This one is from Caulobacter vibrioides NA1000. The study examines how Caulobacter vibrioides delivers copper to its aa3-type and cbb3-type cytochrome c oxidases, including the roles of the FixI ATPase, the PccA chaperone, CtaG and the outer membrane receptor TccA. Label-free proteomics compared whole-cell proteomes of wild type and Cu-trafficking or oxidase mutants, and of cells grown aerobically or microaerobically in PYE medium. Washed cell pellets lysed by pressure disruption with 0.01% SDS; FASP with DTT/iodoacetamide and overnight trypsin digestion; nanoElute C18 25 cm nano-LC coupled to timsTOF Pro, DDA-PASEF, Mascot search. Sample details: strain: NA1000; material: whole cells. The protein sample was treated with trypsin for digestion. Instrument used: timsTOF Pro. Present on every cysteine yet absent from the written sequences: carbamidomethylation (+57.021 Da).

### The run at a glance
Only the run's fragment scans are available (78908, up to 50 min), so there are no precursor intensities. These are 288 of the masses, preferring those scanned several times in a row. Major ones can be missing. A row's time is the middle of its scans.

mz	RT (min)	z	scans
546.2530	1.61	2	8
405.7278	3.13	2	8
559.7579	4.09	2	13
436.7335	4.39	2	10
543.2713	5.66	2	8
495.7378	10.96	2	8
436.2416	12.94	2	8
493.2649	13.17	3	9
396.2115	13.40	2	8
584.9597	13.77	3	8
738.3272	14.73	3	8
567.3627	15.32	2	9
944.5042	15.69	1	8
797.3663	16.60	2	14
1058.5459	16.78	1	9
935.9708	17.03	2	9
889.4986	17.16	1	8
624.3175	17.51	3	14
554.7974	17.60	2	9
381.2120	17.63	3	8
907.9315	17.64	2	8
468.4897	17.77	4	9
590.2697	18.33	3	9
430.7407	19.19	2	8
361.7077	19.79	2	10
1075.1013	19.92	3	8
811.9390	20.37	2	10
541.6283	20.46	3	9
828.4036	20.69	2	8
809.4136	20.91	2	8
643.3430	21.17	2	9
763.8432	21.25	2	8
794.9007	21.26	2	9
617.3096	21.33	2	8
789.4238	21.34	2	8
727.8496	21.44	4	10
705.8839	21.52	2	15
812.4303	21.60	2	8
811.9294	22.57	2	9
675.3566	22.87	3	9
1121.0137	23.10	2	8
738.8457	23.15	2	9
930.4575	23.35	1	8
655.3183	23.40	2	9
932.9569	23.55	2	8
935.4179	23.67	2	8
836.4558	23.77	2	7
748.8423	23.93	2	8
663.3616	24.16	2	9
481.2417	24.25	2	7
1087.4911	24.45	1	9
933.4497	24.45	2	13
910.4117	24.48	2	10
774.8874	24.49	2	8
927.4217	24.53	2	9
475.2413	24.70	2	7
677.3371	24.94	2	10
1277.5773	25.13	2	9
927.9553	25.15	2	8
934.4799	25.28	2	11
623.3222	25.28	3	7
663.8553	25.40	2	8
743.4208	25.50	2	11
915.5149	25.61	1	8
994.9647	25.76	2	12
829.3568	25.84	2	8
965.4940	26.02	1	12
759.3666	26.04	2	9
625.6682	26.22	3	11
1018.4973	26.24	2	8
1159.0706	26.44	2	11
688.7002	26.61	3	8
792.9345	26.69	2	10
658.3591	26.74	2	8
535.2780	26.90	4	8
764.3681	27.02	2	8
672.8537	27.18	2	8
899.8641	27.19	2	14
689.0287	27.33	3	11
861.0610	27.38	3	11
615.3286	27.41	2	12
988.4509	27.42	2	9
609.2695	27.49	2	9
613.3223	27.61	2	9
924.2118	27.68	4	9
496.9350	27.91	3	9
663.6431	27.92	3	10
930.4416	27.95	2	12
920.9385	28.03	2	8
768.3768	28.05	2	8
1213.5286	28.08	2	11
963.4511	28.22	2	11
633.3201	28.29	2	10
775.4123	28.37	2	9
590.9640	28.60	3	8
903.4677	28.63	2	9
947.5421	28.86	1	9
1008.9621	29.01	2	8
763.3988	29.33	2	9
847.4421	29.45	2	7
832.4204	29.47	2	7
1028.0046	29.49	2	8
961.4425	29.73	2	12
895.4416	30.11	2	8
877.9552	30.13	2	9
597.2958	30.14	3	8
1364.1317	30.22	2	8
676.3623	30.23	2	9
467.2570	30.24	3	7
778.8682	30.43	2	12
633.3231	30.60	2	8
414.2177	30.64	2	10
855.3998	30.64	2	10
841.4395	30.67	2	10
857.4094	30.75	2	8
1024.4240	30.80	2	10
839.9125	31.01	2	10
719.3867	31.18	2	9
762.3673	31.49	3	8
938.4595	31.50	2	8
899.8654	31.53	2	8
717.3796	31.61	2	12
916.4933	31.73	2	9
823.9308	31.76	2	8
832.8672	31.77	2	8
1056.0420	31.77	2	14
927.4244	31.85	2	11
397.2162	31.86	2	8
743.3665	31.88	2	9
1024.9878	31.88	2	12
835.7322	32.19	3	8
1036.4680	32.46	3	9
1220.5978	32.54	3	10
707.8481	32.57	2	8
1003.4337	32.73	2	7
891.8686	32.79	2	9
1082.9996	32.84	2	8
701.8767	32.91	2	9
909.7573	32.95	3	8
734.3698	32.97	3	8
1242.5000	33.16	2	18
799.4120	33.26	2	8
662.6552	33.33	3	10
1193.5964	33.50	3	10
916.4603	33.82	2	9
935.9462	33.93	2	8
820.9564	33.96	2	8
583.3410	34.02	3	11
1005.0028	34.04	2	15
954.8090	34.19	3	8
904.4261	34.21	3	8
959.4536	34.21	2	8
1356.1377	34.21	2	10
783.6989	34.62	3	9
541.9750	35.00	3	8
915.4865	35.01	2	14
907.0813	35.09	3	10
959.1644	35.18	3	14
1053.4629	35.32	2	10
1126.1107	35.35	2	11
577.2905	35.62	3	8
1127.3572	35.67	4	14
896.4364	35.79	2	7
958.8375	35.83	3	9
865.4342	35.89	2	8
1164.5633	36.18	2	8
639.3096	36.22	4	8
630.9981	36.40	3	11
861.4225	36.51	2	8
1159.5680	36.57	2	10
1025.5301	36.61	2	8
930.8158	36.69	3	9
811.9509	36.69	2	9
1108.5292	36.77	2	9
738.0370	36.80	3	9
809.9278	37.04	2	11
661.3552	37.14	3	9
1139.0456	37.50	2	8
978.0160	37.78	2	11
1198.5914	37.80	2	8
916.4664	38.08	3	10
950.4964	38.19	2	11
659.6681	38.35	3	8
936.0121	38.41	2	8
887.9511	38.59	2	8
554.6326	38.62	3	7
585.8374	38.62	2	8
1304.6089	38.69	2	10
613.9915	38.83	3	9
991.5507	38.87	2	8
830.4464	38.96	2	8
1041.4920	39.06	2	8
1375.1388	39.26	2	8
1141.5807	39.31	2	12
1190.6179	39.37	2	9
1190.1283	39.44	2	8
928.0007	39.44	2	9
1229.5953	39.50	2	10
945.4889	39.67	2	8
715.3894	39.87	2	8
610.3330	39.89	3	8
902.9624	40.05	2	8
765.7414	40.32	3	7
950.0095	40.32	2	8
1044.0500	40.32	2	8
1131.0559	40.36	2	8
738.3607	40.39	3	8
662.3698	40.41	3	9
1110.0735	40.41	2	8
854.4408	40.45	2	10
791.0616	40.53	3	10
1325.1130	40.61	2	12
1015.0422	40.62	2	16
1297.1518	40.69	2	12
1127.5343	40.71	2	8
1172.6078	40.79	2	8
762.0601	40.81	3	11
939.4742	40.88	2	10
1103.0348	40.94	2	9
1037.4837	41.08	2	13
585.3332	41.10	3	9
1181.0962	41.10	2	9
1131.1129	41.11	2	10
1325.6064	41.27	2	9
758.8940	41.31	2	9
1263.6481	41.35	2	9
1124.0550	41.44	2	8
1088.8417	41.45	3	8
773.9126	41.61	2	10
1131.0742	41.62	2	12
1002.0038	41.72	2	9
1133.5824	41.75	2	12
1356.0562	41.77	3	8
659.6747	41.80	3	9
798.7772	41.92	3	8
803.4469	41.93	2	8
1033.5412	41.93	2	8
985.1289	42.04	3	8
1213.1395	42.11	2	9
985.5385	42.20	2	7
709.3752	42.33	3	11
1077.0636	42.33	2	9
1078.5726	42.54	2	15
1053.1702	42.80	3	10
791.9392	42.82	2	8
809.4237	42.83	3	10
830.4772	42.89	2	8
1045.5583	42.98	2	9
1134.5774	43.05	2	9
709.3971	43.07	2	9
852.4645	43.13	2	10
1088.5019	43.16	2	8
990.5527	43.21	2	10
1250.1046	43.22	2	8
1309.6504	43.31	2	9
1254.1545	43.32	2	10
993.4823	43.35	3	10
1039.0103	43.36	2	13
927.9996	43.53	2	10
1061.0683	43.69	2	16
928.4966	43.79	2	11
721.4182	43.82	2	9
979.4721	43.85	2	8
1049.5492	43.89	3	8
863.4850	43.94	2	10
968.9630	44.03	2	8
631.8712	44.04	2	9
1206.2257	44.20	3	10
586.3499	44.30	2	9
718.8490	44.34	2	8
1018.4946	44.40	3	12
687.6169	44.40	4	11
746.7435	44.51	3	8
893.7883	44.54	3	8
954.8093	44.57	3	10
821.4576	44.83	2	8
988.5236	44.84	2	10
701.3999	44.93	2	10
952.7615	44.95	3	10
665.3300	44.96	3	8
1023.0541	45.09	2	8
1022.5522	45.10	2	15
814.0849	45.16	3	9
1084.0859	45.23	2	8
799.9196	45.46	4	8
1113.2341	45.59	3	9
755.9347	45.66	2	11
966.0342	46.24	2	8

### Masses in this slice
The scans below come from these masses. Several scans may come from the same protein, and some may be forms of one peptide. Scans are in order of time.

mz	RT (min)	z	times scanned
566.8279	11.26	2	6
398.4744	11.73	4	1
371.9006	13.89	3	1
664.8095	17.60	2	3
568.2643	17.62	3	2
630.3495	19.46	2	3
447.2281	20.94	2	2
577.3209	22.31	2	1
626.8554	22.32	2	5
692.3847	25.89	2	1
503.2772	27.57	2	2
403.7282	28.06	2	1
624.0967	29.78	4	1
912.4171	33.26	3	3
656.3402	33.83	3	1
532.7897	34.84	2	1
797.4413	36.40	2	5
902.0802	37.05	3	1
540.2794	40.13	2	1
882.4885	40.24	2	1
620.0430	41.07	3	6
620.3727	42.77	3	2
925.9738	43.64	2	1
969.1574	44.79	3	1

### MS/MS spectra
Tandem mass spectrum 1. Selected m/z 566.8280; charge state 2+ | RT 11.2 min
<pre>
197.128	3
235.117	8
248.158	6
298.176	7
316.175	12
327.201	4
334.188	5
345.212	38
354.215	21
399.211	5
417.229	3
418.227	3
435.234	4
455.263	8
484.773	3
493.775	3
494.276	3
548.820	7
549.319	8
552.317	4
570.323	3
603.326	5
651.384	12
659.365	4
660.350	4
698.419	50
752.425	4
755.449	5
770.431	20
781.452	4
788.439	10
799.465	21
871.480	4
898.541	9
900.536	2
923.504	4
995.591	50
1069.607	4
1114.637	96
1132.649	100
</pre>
Potential peptides: {"HPVTPAGKPTK": "99%"}
Source protein: Large ribosomal subunit protein uL2 (rplB, B8H4D7)
Assigned peaks: internal PV = 197.128, b(2) = 235.117, y(2) = 248.158, internal PVT = 298.176, b(3)-18 = 316.175, y(3)-18 = 327.201, b(3) = 334.188, y(3) = 345.212, internal PAGK = 354.215, b(4)-18 = 417.229, b(4) = 435.234, b(10)-18^2 = 484.773, b(10)^2 = 493.775, b(10)^2+i = 494.276, internal PAGKPT = 552.317, b(6) = 603.326, b(7) = 660.350, y(7) = 698.419, b(8)-18 = 770.431, y(8)-18 = 781.452, b(8) = 788.439, y(8) = 799.465, y(9) = 898.541, y(10) = 995.591, precursor = 1132.649

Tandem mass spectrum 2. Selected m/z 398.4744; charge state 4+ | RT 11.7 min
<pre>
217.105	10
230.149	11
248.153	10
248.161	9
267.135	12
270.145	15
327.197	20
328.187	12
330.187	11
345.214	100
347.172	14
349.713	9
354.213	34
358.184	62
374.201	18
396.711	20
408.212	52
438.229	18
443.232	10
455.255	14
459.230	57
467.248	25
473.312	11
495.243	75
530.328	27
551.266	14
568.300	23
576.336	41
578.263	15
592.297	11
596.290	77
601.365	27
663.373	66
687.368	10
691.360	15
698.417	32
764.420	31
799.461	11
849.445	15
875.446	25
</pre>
Compared with scan 1, the neutral mass is about 458.23 Da heavier. The peaks in common include that scan's y(2), y(3), y(7) and y(8).
Potential peptides: {"TSGGRHPVTPAGKPTK": "99%"}
Source protein: Large ribosomal subunit protein uL2 (rplB, B8H4D7)
Assigned peaks: y(2)-18 = 230.149, y(2) = 248.161, internal TPA = 270.145, y(3)-18 = 327.197, y(3)-17 = 328.187, y(3) = 345.214, b(7)^2 = 347.172, y(7)^2 = 349.713, internal PAGK = 354.213, internal SGGR = 358.184, b(8)^2 = 396.711, internal GGRH = 408.212, b(9)-18^2 = 438.229, b(5) = 459.230, y(4) = 473.312, y(5) = 530.328, b(12)-17^2 = 551.266, b(6) = 596.290, y(6) = 601.365, y(7) = 698.417, y(8) = 799.461, b(9)-18 = 875.446

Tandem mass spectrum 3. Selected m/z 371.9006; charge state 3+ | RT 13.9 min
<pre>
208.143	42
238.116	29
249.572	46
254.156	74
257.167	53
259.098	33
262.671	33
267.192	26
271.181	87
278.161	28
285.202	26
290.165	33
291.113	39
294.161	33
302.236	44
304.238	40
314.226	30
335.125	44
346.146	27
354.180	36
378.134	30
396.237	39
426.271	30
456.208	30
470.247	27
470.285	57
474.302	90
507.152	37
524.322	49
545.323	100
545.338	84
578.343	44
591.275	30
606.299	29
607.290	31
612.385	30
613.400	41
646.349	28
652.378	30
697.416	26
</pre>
Potential peptides: {"RKQGVATVVR": "90%"}
Source protein: Large ribosomal subunit protein uL2 (rplB, B8H4D7)
Assigned peaks: b(2)-18 = 267.192, b(2) = 285.202, b(3)-17 = 396.237, b(4) = 470.285, y(4) = 474.302, y(5) = 545.338

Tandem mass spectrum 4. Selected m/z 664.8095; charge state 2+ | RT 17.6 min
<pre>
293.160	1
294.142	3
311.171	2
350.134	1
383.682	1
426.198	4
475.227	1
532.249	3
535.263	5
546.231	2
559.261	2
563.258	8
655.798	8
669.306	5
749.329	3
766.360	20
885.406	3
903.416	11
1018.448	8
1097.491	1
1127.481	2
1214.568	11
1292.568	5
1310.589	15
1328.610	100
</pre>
Potential peptides: {"NPVDHPHGGGEGR": "99%"}
Source protein: Large ribosomal subunit protein uL2 (rplB, B8H4D7)
Assigned peaks: b(3)-18 = 293.160, b(3)-17 = 294.142, b(3) = 311.171, y(8)^2 = 383.682, b(4) = 426.198, y(5) = 475.227, y(6) = 532.249, a(5) = 535.263, b(5)-17 = 546.231, y(11)^2 = 559.261, b(5) = 563.258, precursor-18^2 = 655.798, y(7) = 669.306, y(8)-17 = 749.329, y(8) = 766.360, y(9)-18 = 885.406, y(9) = 903.416, y(10) = 1018.448, y(12) = 1214.568, precursor = 1328.610

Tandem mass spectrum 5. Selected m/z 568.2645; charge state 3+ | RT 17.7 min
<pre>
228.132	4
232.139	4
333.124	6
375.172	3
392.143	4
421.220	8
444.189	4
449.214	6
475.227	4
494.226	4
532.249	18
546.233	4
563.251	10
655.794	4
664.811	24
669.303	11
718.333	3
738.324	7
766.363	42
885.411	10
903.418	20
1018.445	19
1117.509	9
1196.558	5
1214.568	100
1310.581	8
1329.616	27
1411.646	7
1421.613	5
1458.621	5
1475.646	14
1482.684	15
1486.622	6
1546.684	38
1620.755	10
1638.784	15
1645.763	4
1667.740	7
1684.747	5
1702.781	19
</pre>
Against scan 4, this peptide measures about 374.17 Da heavier. Shared peaks include that scan's y(5), y(6), y(7), y(8), y(9), y(10) and y(12).
Potential peptides: {"GVAM[+15.9949]NPVDHPHGGGEGR": "99%"}
Source protein: Large ribosomal subunit protein uL2 (rplB, B8H4D7)
Assigned peaks: b(3) = 228.132, y(2) = 232.139, internal AM[+15.9949]N = 333.124, b(4) = 375.172, internal PVDH = 449.214, y(5) = 475.227, y(6) = 532.249, y(13)-18^2 = 655.794, y(13)^2 = 664.811, y(7) = 669.303, y(14)^2 = 738.324, y(8) = 766.363, y(9)-18 = 885.411, y(9) = 903.418, y(10) = 1018.445, y(11) = 1117.509, y(12)-18 = 1196.558, y(12) = 1214.568, y(13)-18 = 1310.581, y(14)-64 = 1411.646, y(14)-17 = 1458.621, y(14) = 1475.646, y(15)-64 = 1482.684, y(15) = 1546.684, y(16) = 1645.763, precursor = 1702.781

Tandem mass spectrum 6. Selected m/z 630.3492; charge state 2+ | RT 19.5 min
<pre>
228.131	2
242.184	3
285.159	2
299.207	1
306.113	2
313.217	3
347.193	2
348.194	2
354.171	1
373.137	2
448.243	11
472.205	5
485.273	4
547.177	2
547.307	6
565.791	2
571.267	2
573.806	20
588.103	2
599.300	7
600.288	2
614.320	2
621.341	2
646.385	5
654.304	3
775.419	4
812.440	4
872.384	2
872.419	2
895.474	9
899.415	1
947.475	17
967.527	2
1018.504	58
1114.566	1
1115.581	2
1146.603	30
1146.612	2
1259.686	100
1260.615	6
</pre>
Potential peptides: {"LKAGDEVVTAEK": "99%"}
Source protein: Large ribosomal subunit protein uL2 (rplB, B8H4D7)
Assigned peaks: b(2) = 242.184, y(3) = 347.193, b(7)-18^2 = 348.194, internal AGDE = 373.137, y(4) = 448.243, b(5) = 485.273, y(5) = 547.307, y(11)^2 = 573.806, b(6) = 614.320, precursor-18^2 = 621.341, y(6) = 646.385, y(7) = 775.419, b(8) = 812.440, y(8)-18 = 872.419, b(9)-18 = 895.474, y(9) = 947.475, b(10)-17 = 967.527, y(10) = 1018.504, y(11) = 1146.603, precursor = 1259.686

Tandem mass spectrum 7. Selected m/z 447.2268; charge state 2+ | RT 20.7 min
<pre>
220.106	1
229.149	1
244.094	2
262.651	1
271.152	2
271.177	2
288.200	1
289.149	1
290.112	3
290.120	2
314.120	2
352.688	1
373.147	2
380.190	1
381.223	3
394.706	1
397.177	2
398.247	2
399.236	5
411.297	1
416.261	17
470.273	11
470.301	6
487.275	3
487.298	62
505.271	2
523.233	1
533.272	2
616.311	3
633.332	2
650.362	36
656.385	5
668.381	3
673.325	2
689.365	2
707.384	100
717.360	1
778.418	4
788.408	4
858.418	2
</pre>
Potential peptides: {"DAGYAQIR": "99%"}
Source protein: Large ribosomal subunit protein uL2 (rplB, B8H4D7)
Assigned peaks: b(3) = 244.094, y(2)-17 = 271.177, y(2) = 288.200, y(3)-18 = 398.247, y(3)-17 = 399.236, y(3) = 416.261, y(4)-17 = 470.273, y(4) = 487.298, y(5)-17 = 633.332, y(5) = 650.362, y(6) = 707.384, y(7) = 778.418

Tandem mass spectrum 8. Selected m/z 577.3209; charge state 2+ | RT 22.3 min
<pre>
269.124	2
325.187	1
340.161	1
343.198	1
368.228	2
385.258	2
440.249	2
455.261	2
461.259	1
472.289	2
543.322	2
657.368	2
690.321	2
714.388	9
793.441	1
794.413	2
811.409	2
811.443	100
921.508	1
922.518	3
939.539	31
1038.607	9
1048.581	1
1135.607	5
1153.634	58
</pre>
Potential peptides: {"DVKPGNASPLR": "99%"}
Source protein: Large ribosomal subunit protein uL2 (rplB, B8H4D7)
Assigned peaks: internal PGN = 269.124, b(3)-18 = 325.187, internal PGNA = 340.161, b(3) = 343.198, y(3)-17 = 368.228, y(3) = 385.258, b(4) = 440.249, y(4)-17 = 455.261, y(4) = 472.289, y(5) = 543.322, y(6) = 657.368, y(7) = 714.388, y(8)-18 = 793.441, y(8)-17 = 794.413, y(8) = 811.443, y(9)-17 = 922.518, y(9) = 939.539, y(10) = 1038.607, precursor = 1153.634

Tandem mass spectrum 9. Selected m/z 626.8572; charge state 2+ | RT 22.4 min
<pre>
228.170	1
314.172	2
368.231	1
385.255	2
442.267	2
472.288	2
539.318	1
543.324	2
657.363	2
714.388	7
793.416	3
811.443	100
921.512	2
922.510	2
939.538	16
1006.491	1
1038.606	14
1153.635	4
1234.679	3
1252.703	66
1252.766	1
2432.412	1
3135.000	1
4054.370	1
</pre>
Relative to scan 8, this peptide measures about 99.07 Da heavier. The peaks in common include that scan's y(3), y(4), y(5), y(6), y(7), y(8), y(9) and y(10). Shifted by that mass: that scan's b(3) to 442.267 (b(4) here), b(4) to 539.318 (b(5) here).
Potential peptides: {"VDVKPGNASPLR": "99%"}
Source protein: Large ribosomal subunit protein uL2 (rplB, B8H4D7)
Assigned peaks: internal VK = 228.170, b(3) = 314.172, y(3)-17 = 368.231, y(3) = 385.255, b(4) = 442.267, y(4) = 472.288, b(5) = 539.318, y(5) = 543.324, y(6) = 657.363, y(7) = 714.388, y(8) = 811.443, y(9)-17 = 922.510, y(9) = 939.538, y(10) = 1038.606, y(11) = 1153.635, precursor = 1252.703

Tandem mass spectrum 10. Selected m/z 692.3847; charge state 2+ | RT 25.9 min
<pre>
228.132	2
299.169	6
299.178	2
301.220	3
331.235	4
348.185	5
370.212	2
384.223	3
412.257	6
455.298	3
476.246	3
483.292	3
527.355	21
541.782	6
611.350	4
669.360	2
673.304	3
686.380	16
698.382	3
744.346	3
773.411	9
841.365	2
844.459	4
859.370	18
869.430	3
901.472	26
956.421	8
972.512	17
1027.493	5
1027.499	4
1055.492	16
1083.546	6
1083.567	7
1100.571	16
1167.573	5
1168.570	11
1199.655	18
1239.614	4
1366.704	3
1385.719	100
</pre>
Potential peptides: {"LAVQAGASPIQSNK": "99%"}
Source protein: Phosphohistidine phosphatase SixA (sixA, A0A0H3C5R5)
Assigned peaks: internal AVQ = 299.169, y(3) = 348.185, b(4) = 412.257, a(5) = 455.298, y(4) = 476.246, b(5) = 483.292, y(11)-18^2 = 541.782, b(7) = 611.350, y(6)-17 = 669.360, y(6) = 686.380, b(8) = 698.382, y(7) = 773.411, y(8) = 844.459, y(9) = 901.472, y(10) = 972.512, y(11)-17 = 1083.546, y(11) = 1100.571, y(12) = 1199.655
Probable second peptide in the scan: ADWTNRDPVIAK, 2+, precursor 693.36. Ions: y(3) = 331.235, y(5) = 527.355, b(6) = 744.346, b(7) = 859.370, b(8) = 956.421, b(9) = 1055.492, b(10) = 1168.570, b(11) = 1239.614

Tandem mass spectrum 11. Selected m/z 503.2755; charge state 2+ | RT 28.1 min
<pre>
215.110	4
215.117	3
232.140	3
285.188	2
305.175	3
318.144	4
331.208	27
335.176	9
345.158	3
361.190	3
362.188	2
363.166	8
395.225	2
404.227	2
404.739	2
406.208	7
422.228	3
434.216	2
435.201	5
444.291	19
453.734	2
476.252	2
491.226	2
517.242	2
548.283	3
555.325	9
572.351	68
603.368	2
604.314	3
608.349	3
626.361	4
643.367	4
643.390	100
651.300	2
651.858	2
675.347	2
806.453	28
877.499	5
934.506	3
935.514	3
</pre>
Potential peptides: {"AGAYAQLVGR": "99%"}
Source protein: Large ribosomal subunit protein uL2 (rplB, B8H4D7)
Assigned peaks: y(2)-17 = 215.117, y(2) = 232.140, y(3) = 331.208, b(4)-18 = 345.158, b(4) = 363.166, y(4) = 444.291, internal YAQL = 476.252, y(5)-17 = 555.325, y(5) = 572.351, y(6)-17 = 626.361, y(6) = 643.390, b(7) = 675.347, y(7) = 806.453, y(8) = 877.499, y(9) = 934.506, y(9)+i = 935.514

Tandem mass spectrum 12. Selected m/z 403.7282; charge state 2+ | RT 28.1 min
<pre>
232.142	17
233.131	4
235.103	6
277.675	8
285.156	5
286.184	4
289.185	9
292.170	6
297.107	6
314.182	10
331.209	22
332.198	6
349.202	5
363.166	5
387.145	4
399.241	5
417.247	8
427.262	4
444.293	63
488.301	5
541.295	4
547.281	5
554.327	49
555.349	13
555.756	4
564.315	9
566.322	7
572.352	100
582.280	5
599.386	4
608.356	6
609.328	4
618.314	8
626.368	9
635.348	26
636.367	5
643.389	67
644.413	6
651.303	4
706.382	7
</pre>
Relative to scan 11, the neutral mass is about 199.09 Da lighter. Recurring here: that scan's y(2), y(3), y(4), y(5) and y(6).
Potential peptides: {"YAQLVGR": "99%"}
Source protein: Large ribosomal subunit protein uL2 (rplB, B8H4D7)
Assigned peaks: y(2) = 232.142, y(3)-17 = 314.182, y(3) = 331.209, b(3) = 363.166, y(4)-17 = 427.262, y(4) = 444.293, y(5) = 572.352, y(6)-17 = 626.368, y(6) = 643.389

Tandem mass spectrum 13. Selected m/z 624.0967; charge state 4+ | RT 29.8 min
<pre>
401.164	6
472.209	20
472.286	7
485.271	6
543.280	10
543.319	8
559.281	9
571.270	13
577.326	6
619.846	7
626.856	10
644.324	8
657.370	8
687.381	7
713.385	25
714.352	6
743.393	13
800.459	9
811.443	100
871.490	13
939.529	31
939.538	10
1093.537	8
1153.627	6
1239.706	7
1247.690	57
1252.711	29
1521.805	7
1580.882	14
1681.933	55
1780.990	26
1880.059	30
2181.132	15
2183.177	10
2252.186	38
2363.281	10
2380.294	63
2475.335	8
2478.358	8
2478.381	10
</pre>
Compared with scan 6, the neutral mass is about 1233.67 Da heavier. Shared peaks include scan 6's b(5). Moved by the same mass: that scan's y(3) to 1580.882 (y(15) here), y(4) to 1681.933 (y(16) here), y(5) to 1780.990 (y(17) here), y(6) to 1880.059 (y(18) here), y(9) to 2181.132 (y(21) here).
Potential peptides: {"LKAGDEVVTAEKVDVKPGNASPLR": "99%"}
Source protein: Large ribosomal subunit protein uL2 (rplB, B8H4D7)
Assigned peaks: y(4) = 472.286, b(5) = 485.271, y(5) = 543.319, y(11)^2 = 577.326, precursor-17^4 = 619.846, y(12)^2 = 626.856, y(6) = 657.370, b(7) = 713.385, y(8) = 811.443, y(9) = 939.538, y(11) = 1153.627, y(12) = 1252.711, y(15) = 1580.882, y(16) = 1681.933, y(17) = 1780.990, y(18) = 1880.059, y(21) = 2181.132, y(22) = 2252.186, y(23)-17 = 2363.281, y(23) = 2380.294

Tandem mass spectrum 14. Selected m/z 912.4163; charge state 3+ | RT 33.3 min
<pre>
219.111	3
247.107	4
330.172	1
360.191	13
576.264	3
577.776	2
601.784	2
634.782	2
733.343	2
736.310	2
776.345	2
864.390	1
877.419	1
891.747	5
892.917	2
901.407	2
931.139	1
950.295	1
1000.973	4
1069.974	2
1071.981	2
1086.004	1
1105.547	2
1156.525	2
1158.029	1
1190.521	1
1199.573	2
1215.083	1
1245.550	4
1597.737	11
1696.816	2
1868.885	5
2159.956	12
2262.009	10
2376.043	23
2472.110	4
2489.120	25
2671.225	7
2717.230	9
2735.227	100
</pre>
Potential peptides: {"M[+15.9949]VLDTCMATVGAVSNPDHM[+15.9949]NQNLGK": "90%"}
Source protein: Large ribosomal subunit protein uL2 (rplB, B8H4D7)
Assigned peaks: b(2) = 247.107, b(3) = 360.191, b(5) = 576.264, b(6) = 736.310, y(20)-17^2 = 1071.981, y(15) = 1597.737, y(16) = 1696.816, y(18) = 1868.885, y(20) = 2159.956, y(22) = 2376.043, y(23)-17 = 2472.110, y(23) = 2489.120, precursor = 2735.227

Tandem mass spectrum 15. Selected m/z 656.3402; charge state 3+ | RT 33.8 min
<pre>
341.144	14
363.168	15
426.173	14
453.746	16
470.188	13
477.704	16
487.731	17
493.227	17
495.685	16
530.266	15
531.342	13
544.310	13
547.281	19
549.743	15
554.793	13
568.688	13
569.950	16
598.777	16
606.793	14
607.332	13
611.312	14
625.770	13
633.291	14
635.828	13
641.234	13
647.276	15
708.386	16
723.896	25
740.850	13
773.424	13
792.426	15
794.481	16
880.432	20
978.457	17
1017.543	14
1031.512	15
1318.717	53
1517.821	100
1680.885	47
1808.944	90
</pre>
Potential peptides: {"SAGAYAQLVGRDAGYAQIR": "90%"}
Source protein: Large ribosomal subunit protein uL2 (rplB, B8H4D7)
Assigned peaks: internal YAQ = 363.168, y(13)^2 = 723.896, y(12) = 1318.717, y(14) = 1517.821, y(15) = 1680.885, y(17) = 1808.944

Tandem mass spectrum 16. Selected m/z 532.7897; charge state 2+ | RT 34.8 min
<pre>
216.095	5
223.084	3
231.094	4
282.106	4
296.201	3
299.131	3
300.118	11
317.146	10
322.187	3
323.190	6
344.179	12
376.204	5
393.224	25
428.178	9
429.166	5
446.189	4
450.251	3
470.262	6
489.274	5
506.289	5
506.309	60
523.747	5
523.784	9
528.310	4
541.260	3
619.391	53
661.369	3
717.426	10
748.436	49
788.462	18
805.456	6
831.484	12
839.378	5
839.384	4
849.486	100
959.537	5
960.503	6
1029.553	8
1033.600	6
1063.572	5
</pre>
Potential peptides: {"SQTEILAFR": "99%"}
Source protein: DUF2975 domain-containing protein (CCNA_03390, A0A0H3CD54)
Assigned peaks: b(2) = 216.095, b(3)-17 = 300.118, b(3) = 317.146, y(2) = 322.187, internal TEI = 344.179, y(3) = 393.224, b(4)-18 = 428.178, b(4)-17 = 429.166, b(4) = 446.189, y(8)^2 = 489.274, y(4) = 506.309, precursor-18^2 = 523.784, b(5)-18 = 541.260, y(5) = 619.391, y(6) = 748.436, y(7) = 849.486, y(8)-18 = 959.537

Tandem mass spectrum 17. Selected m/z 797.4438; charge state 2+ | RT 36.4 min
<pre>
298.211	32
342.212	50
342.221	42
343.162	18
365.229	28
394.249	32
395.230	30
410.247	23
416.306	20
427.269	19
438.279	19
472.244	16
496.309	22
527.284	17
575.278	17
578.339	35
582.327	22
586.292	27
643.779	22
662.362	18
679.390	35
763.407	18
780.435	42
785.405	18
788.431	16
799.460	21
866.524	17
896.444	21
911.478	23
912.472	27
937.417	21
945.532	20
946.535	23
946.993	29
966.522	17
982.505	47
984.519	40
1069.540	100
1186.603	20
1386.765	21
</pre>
Potential peptides: {"QVLALSAMTPINAHK": "90%"}
Source protein: Ring hydroxylating diooxygenase (CCNA_00774, A0A0H3C7S2)
Assigned peaks: internal LAL = 298.211, b(4)-18 = 394.249, b(4)-17 = 395.230, y(5) = 582.327, y(6)-17 = 662.362, y(6) = 679.390, y(7)-17 = 763.407, y(7) = 780.435, precursor-18^2 = 788.431, y(8) = 911.478, y(9) = 982.505, y(10) = 1069.540

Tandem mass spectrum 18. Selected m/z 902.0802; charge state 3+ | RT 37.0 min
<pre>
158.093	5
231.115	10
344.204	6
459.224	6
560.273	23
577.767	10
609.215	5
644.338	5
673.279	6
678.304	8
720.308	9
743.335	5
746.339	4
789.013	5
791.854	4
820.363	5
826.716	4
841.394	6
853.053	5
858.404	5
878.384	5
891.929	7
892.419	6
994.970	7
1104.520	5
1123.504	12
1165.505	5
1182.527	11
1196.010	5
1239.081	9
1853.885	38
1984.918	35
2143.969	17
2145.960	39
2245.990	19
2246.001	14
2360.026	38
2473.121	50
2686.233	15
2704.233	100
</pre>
Potential peptides: {"MVLDTCMATVGAVSNPDHMN[+0.9840]QNLGK": "35%", "MVLDTCMATVGAVSNPDHMNQN[+0.9840]LGK": "30%", "MVLDTCMATVGAVSNPDHMNQ[+0.9840]NLGK": "20%"}
Localization is not certain.
Source protein: Large ribosomal subunit protein uL2 (rplB, B8H4D7)
Assigned peaks under the best match: b(2) = 231.115, b(3) = 344.204, b(4) = 459.224, b(5) = 560.273, y(10)^2 = 577.767, y(12)^2 = 678.304, b(6) = 720.308, y(15)^2 = 791.854, y(16)^2 = 841.394, y(24)^3 = 858.404, y(17)^2 = 891.929, y(21)^2 = 1123.504, y(18) = 1853.885, y(19) = 1984.918, y(21) = 2246.001, precursor = 2704.233

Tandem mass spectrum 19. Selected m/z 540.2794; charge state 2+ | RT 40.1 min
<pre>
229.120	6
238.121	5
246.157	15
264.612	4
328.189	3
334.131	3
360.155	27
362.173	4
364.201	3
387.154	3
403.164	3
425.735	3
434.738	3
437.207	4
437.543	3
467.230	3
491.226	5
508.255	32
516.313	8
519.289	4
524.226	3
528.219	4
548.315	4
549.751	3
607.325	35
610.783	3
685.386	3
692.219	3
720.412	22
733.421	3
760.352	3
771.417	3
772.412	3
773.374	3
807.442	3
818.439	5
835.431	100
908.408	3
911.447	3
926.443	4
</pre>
Potential peptides: {"MIDLVFDAR": "99%"}
Source protein: Pirin-like protein CC_3178 (CC_3178, P58114)
Assigned peaks: internal ID = 229.120, y(2) = 246.157, internal DLV = 328.189, b(3) = 360.155, internal VFD = 362.173, y(4)-17 = 491.226, y(4) = 508.255, y(5) = 607.325, y(6) = 720.412, y(7) = 835.431

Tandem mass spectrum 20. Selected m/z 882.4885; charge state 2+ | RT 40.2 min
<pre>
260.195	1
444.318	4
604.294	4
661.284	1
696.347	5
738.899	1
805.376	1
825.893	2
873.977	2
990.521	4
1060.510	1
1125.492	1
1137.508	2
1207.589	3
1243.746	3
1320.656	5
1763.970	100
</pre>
Potential peptides: {"LEYDPNRTAFIALIK": "90%"}
Source protein: Large ribosomal subunit protein uL2 (rplB, B8H4D7)
Assigned peaks: y(2) = 260.195, y(4) = 444.318, b(10)^2 = 604.294, b(12)^2 = 696.347, precursor-17^2 = 873.977, b(9) = 1060.510, b(10) = 1207.589, y(11) = 1243.746, b(11) = 1320.656, precursor = 1763.970

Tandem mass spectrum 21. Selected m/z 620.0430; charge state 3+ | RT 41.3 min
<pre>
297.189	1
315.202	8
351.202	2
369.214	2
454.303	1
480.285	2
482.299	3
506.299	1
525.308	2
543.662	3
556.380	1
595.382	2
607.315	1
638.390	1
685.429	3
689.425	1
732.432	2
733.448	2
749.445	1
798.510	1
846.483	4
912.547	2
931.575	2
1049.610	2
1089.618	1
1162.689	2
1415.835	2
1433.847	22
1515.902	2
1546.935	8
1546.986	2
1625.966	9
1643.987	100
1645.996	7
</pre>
Potential peptides: {"TLPIGTIIHNIELKPAK": "99%"}
Source protein: Large ribosomal subunit protein uL2 (rplB, B8H4D7)
Assigned peaks: y(3) = 315.202, internal PIGT = 369.214, a(5) = 454.303, b(5) = 482.299, y(9)^2 = 525.308, y(5) = 556.380, internal PIGTII = 595.382, y(11)^2 = 638.390, y(6) = 685.429, y(7) = 798.510, y(8) = 912.547, y(9) = 1049.610, y(10) = 1162.689, b(13) = 1415.835, y(13) = 1433.847, y(14) = 1546.935, y(15)-18 = 1625.966, y(15) = 1643.987

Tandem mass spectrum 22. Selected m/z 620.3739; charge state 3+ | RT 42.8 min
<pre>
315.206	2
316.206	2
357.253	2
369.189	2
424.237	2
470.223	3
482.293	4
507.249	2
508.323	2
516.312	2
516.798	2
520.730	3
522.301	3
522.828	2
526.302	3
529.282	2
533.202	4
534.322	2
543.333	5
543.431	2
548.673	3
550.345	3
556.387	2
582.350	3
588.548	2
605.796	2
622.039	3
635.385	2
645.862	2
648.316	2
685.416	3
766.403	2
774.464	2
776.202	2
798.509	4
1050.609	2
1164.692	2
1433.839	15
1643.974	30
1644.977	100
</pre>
Against scan 21, this peptide measures about 0.99 Da heavier. Shared peaks include that scan's b(5), y(3), y(5), y(6) and y(7). Shifted by that mass: scan 21's y(9) to 1050.609, y(15) to 1644.977.
Potential peptides: {"TLPIGTIIHN[+0.9840]IELKPAK": "95%"}
Source protein: Large ribosomal subunit protein uL2 (rplB, B8H4D7)
Assigned peaks: y(3) = 315.206, b(5) = 482.293, y(9)-18^2 = 516.798, b(10)-18^2 = 522.301, y(5) = 556.387, y(10)^2 = 582.350, y(6) = 685.416, y(14)^2 = 774.464, y(7) = 798.509, y(9) = 1050.609, y(15) = 1644.977

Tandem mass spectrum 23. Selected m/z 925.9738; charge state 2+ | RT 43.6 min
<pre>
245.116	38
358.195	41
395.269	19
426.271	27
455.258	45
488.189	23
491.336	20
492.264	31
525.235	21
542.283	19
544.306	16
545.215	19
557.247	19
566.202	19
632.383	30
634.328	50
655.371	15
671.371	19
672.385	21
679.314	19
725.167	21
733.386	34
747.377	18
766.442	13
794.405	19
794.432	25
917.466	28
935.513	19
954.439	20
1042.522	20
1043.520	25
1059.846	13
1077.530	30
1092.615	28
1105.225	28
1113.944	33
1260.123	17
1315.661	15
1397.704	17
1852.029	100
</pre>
Potential peptides: {"MKLPDLDHGEFIPLPE": "60%"}
Source protein: Pirin-like protein CC_3178 (CC_3178, P58114), if the peptide is right
Assigned peaks: y(2) = 245.116, y(3) = 358.195, y(4) = 455.258, b(13)^2 = 747.377, precursor-17^2 = 917.466

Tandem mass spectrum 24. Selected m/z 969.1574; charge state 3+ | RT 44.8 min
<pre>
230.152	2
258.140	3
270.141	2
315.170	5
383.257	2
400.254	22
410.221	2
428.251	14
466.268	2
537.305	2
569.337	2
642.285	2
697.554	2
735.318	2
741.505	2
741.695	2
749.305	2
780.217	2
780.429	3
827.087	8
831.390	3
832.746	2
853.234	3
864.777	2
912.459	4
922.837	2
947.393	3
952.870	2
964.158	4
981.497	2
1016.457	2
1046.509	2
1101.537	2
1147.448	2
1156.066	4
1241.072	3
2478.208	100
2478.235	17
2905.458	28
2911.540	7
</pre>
Potential peptides: {"GLSGLPATTIADIIADHEAHFSDAQAAGR": "60%"}
Source protein: Conserved hypothetical membrane protein (CCNA_03520, A0A0H3CCG6), if the peptide is right
Assigned peaks: a(3) = 230.152, b(3) = 258.140, b(4) = 315.170, a(5) = 400.254, b(5) = 428.251, b(9)-18 = 780.429, y(24) = 2478.208, precursor = 2905.458

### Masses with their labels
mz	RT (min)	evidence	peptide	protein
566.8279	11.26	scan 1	HPVTPAGKPTK	rplB
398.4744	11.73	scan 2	TSGGRHPVTPAGKPTK	rplB
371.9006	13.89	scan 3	RKQGVATVVR	rplB
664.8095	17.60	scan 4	NPVDHPHGGGEGR	rplB
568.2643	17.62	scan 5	GVAM[+15.9949]NPVDHPHGGGEGR	rplB
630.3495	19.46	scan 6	LKAGDEVVTAEK	rplB
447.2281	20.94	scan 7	DAGYAQIR	rplB
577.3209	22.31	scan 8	DVKPGNASPLR	rplB
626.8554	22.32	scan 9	VDVKPGNASPLR	rplB
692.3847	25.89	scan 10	LAVQAGASPIQSNK	sixA
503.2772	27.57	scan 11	AGAYAQLVGR	rplB
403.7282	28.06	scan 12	YAQLVGR	rplB
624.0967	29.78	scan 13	LKAGDEVVTAEKVDVKPGNASPLR	rplB
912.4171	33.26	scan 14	M[+15.9949]VLDTCMATVGAVSNPDHM[+15.9949]NQNLGK	rplB
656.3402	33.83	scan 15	SAGAYAQLVGRDAGYAQIR	rplB
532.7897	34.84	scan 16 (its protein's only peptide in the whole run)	SQTEILAFR	DUF2975 domain-containing protein (A0A0H3CD54) (rests on one peptide)
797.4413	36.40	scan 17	QVLALSAMTPINAHK	Ring hydroxylating diooxygenase (A0A0H3C7S2)
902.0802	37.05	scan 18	MVLDTCMATVGAVSNPDHMN[+0.9840]QNLGK (site uncertain)	rplB
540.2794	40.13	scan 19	MIDLVFDAR	CC_3178
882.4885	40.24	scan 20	LEYDPNRTAFIALIK	rplB
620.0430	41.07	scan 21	TLPIGTIIHNIELKPAK	rplB
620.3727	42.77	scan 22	TLPIGTIIHN[+0.9840]IELKPAK	rplB
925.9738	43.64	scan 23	MKLPDLDHGEFIPLPE (uncertain)	CC_3178, if the peptide is right
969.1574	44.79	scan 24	GLSGLPATTIADIIADHEAHFSDAQAAGR (uncertain)	Conserved hypothetical membrane protein (A0A0H3CCG6), if the peptide is right

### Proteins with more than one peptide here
- Scans 1, 2, 3, 4, 5, 6, 7, 8, 9, 11, 12, 13, 14, 15, 18, 20, 21 and 22: 16 peptides of Large ribosomal subunit protein uL2 (rplB, B8H4D7). These scans cover residues 70-94, 110-150, 157-175, 183-207 and 222-254 of its 279 residues.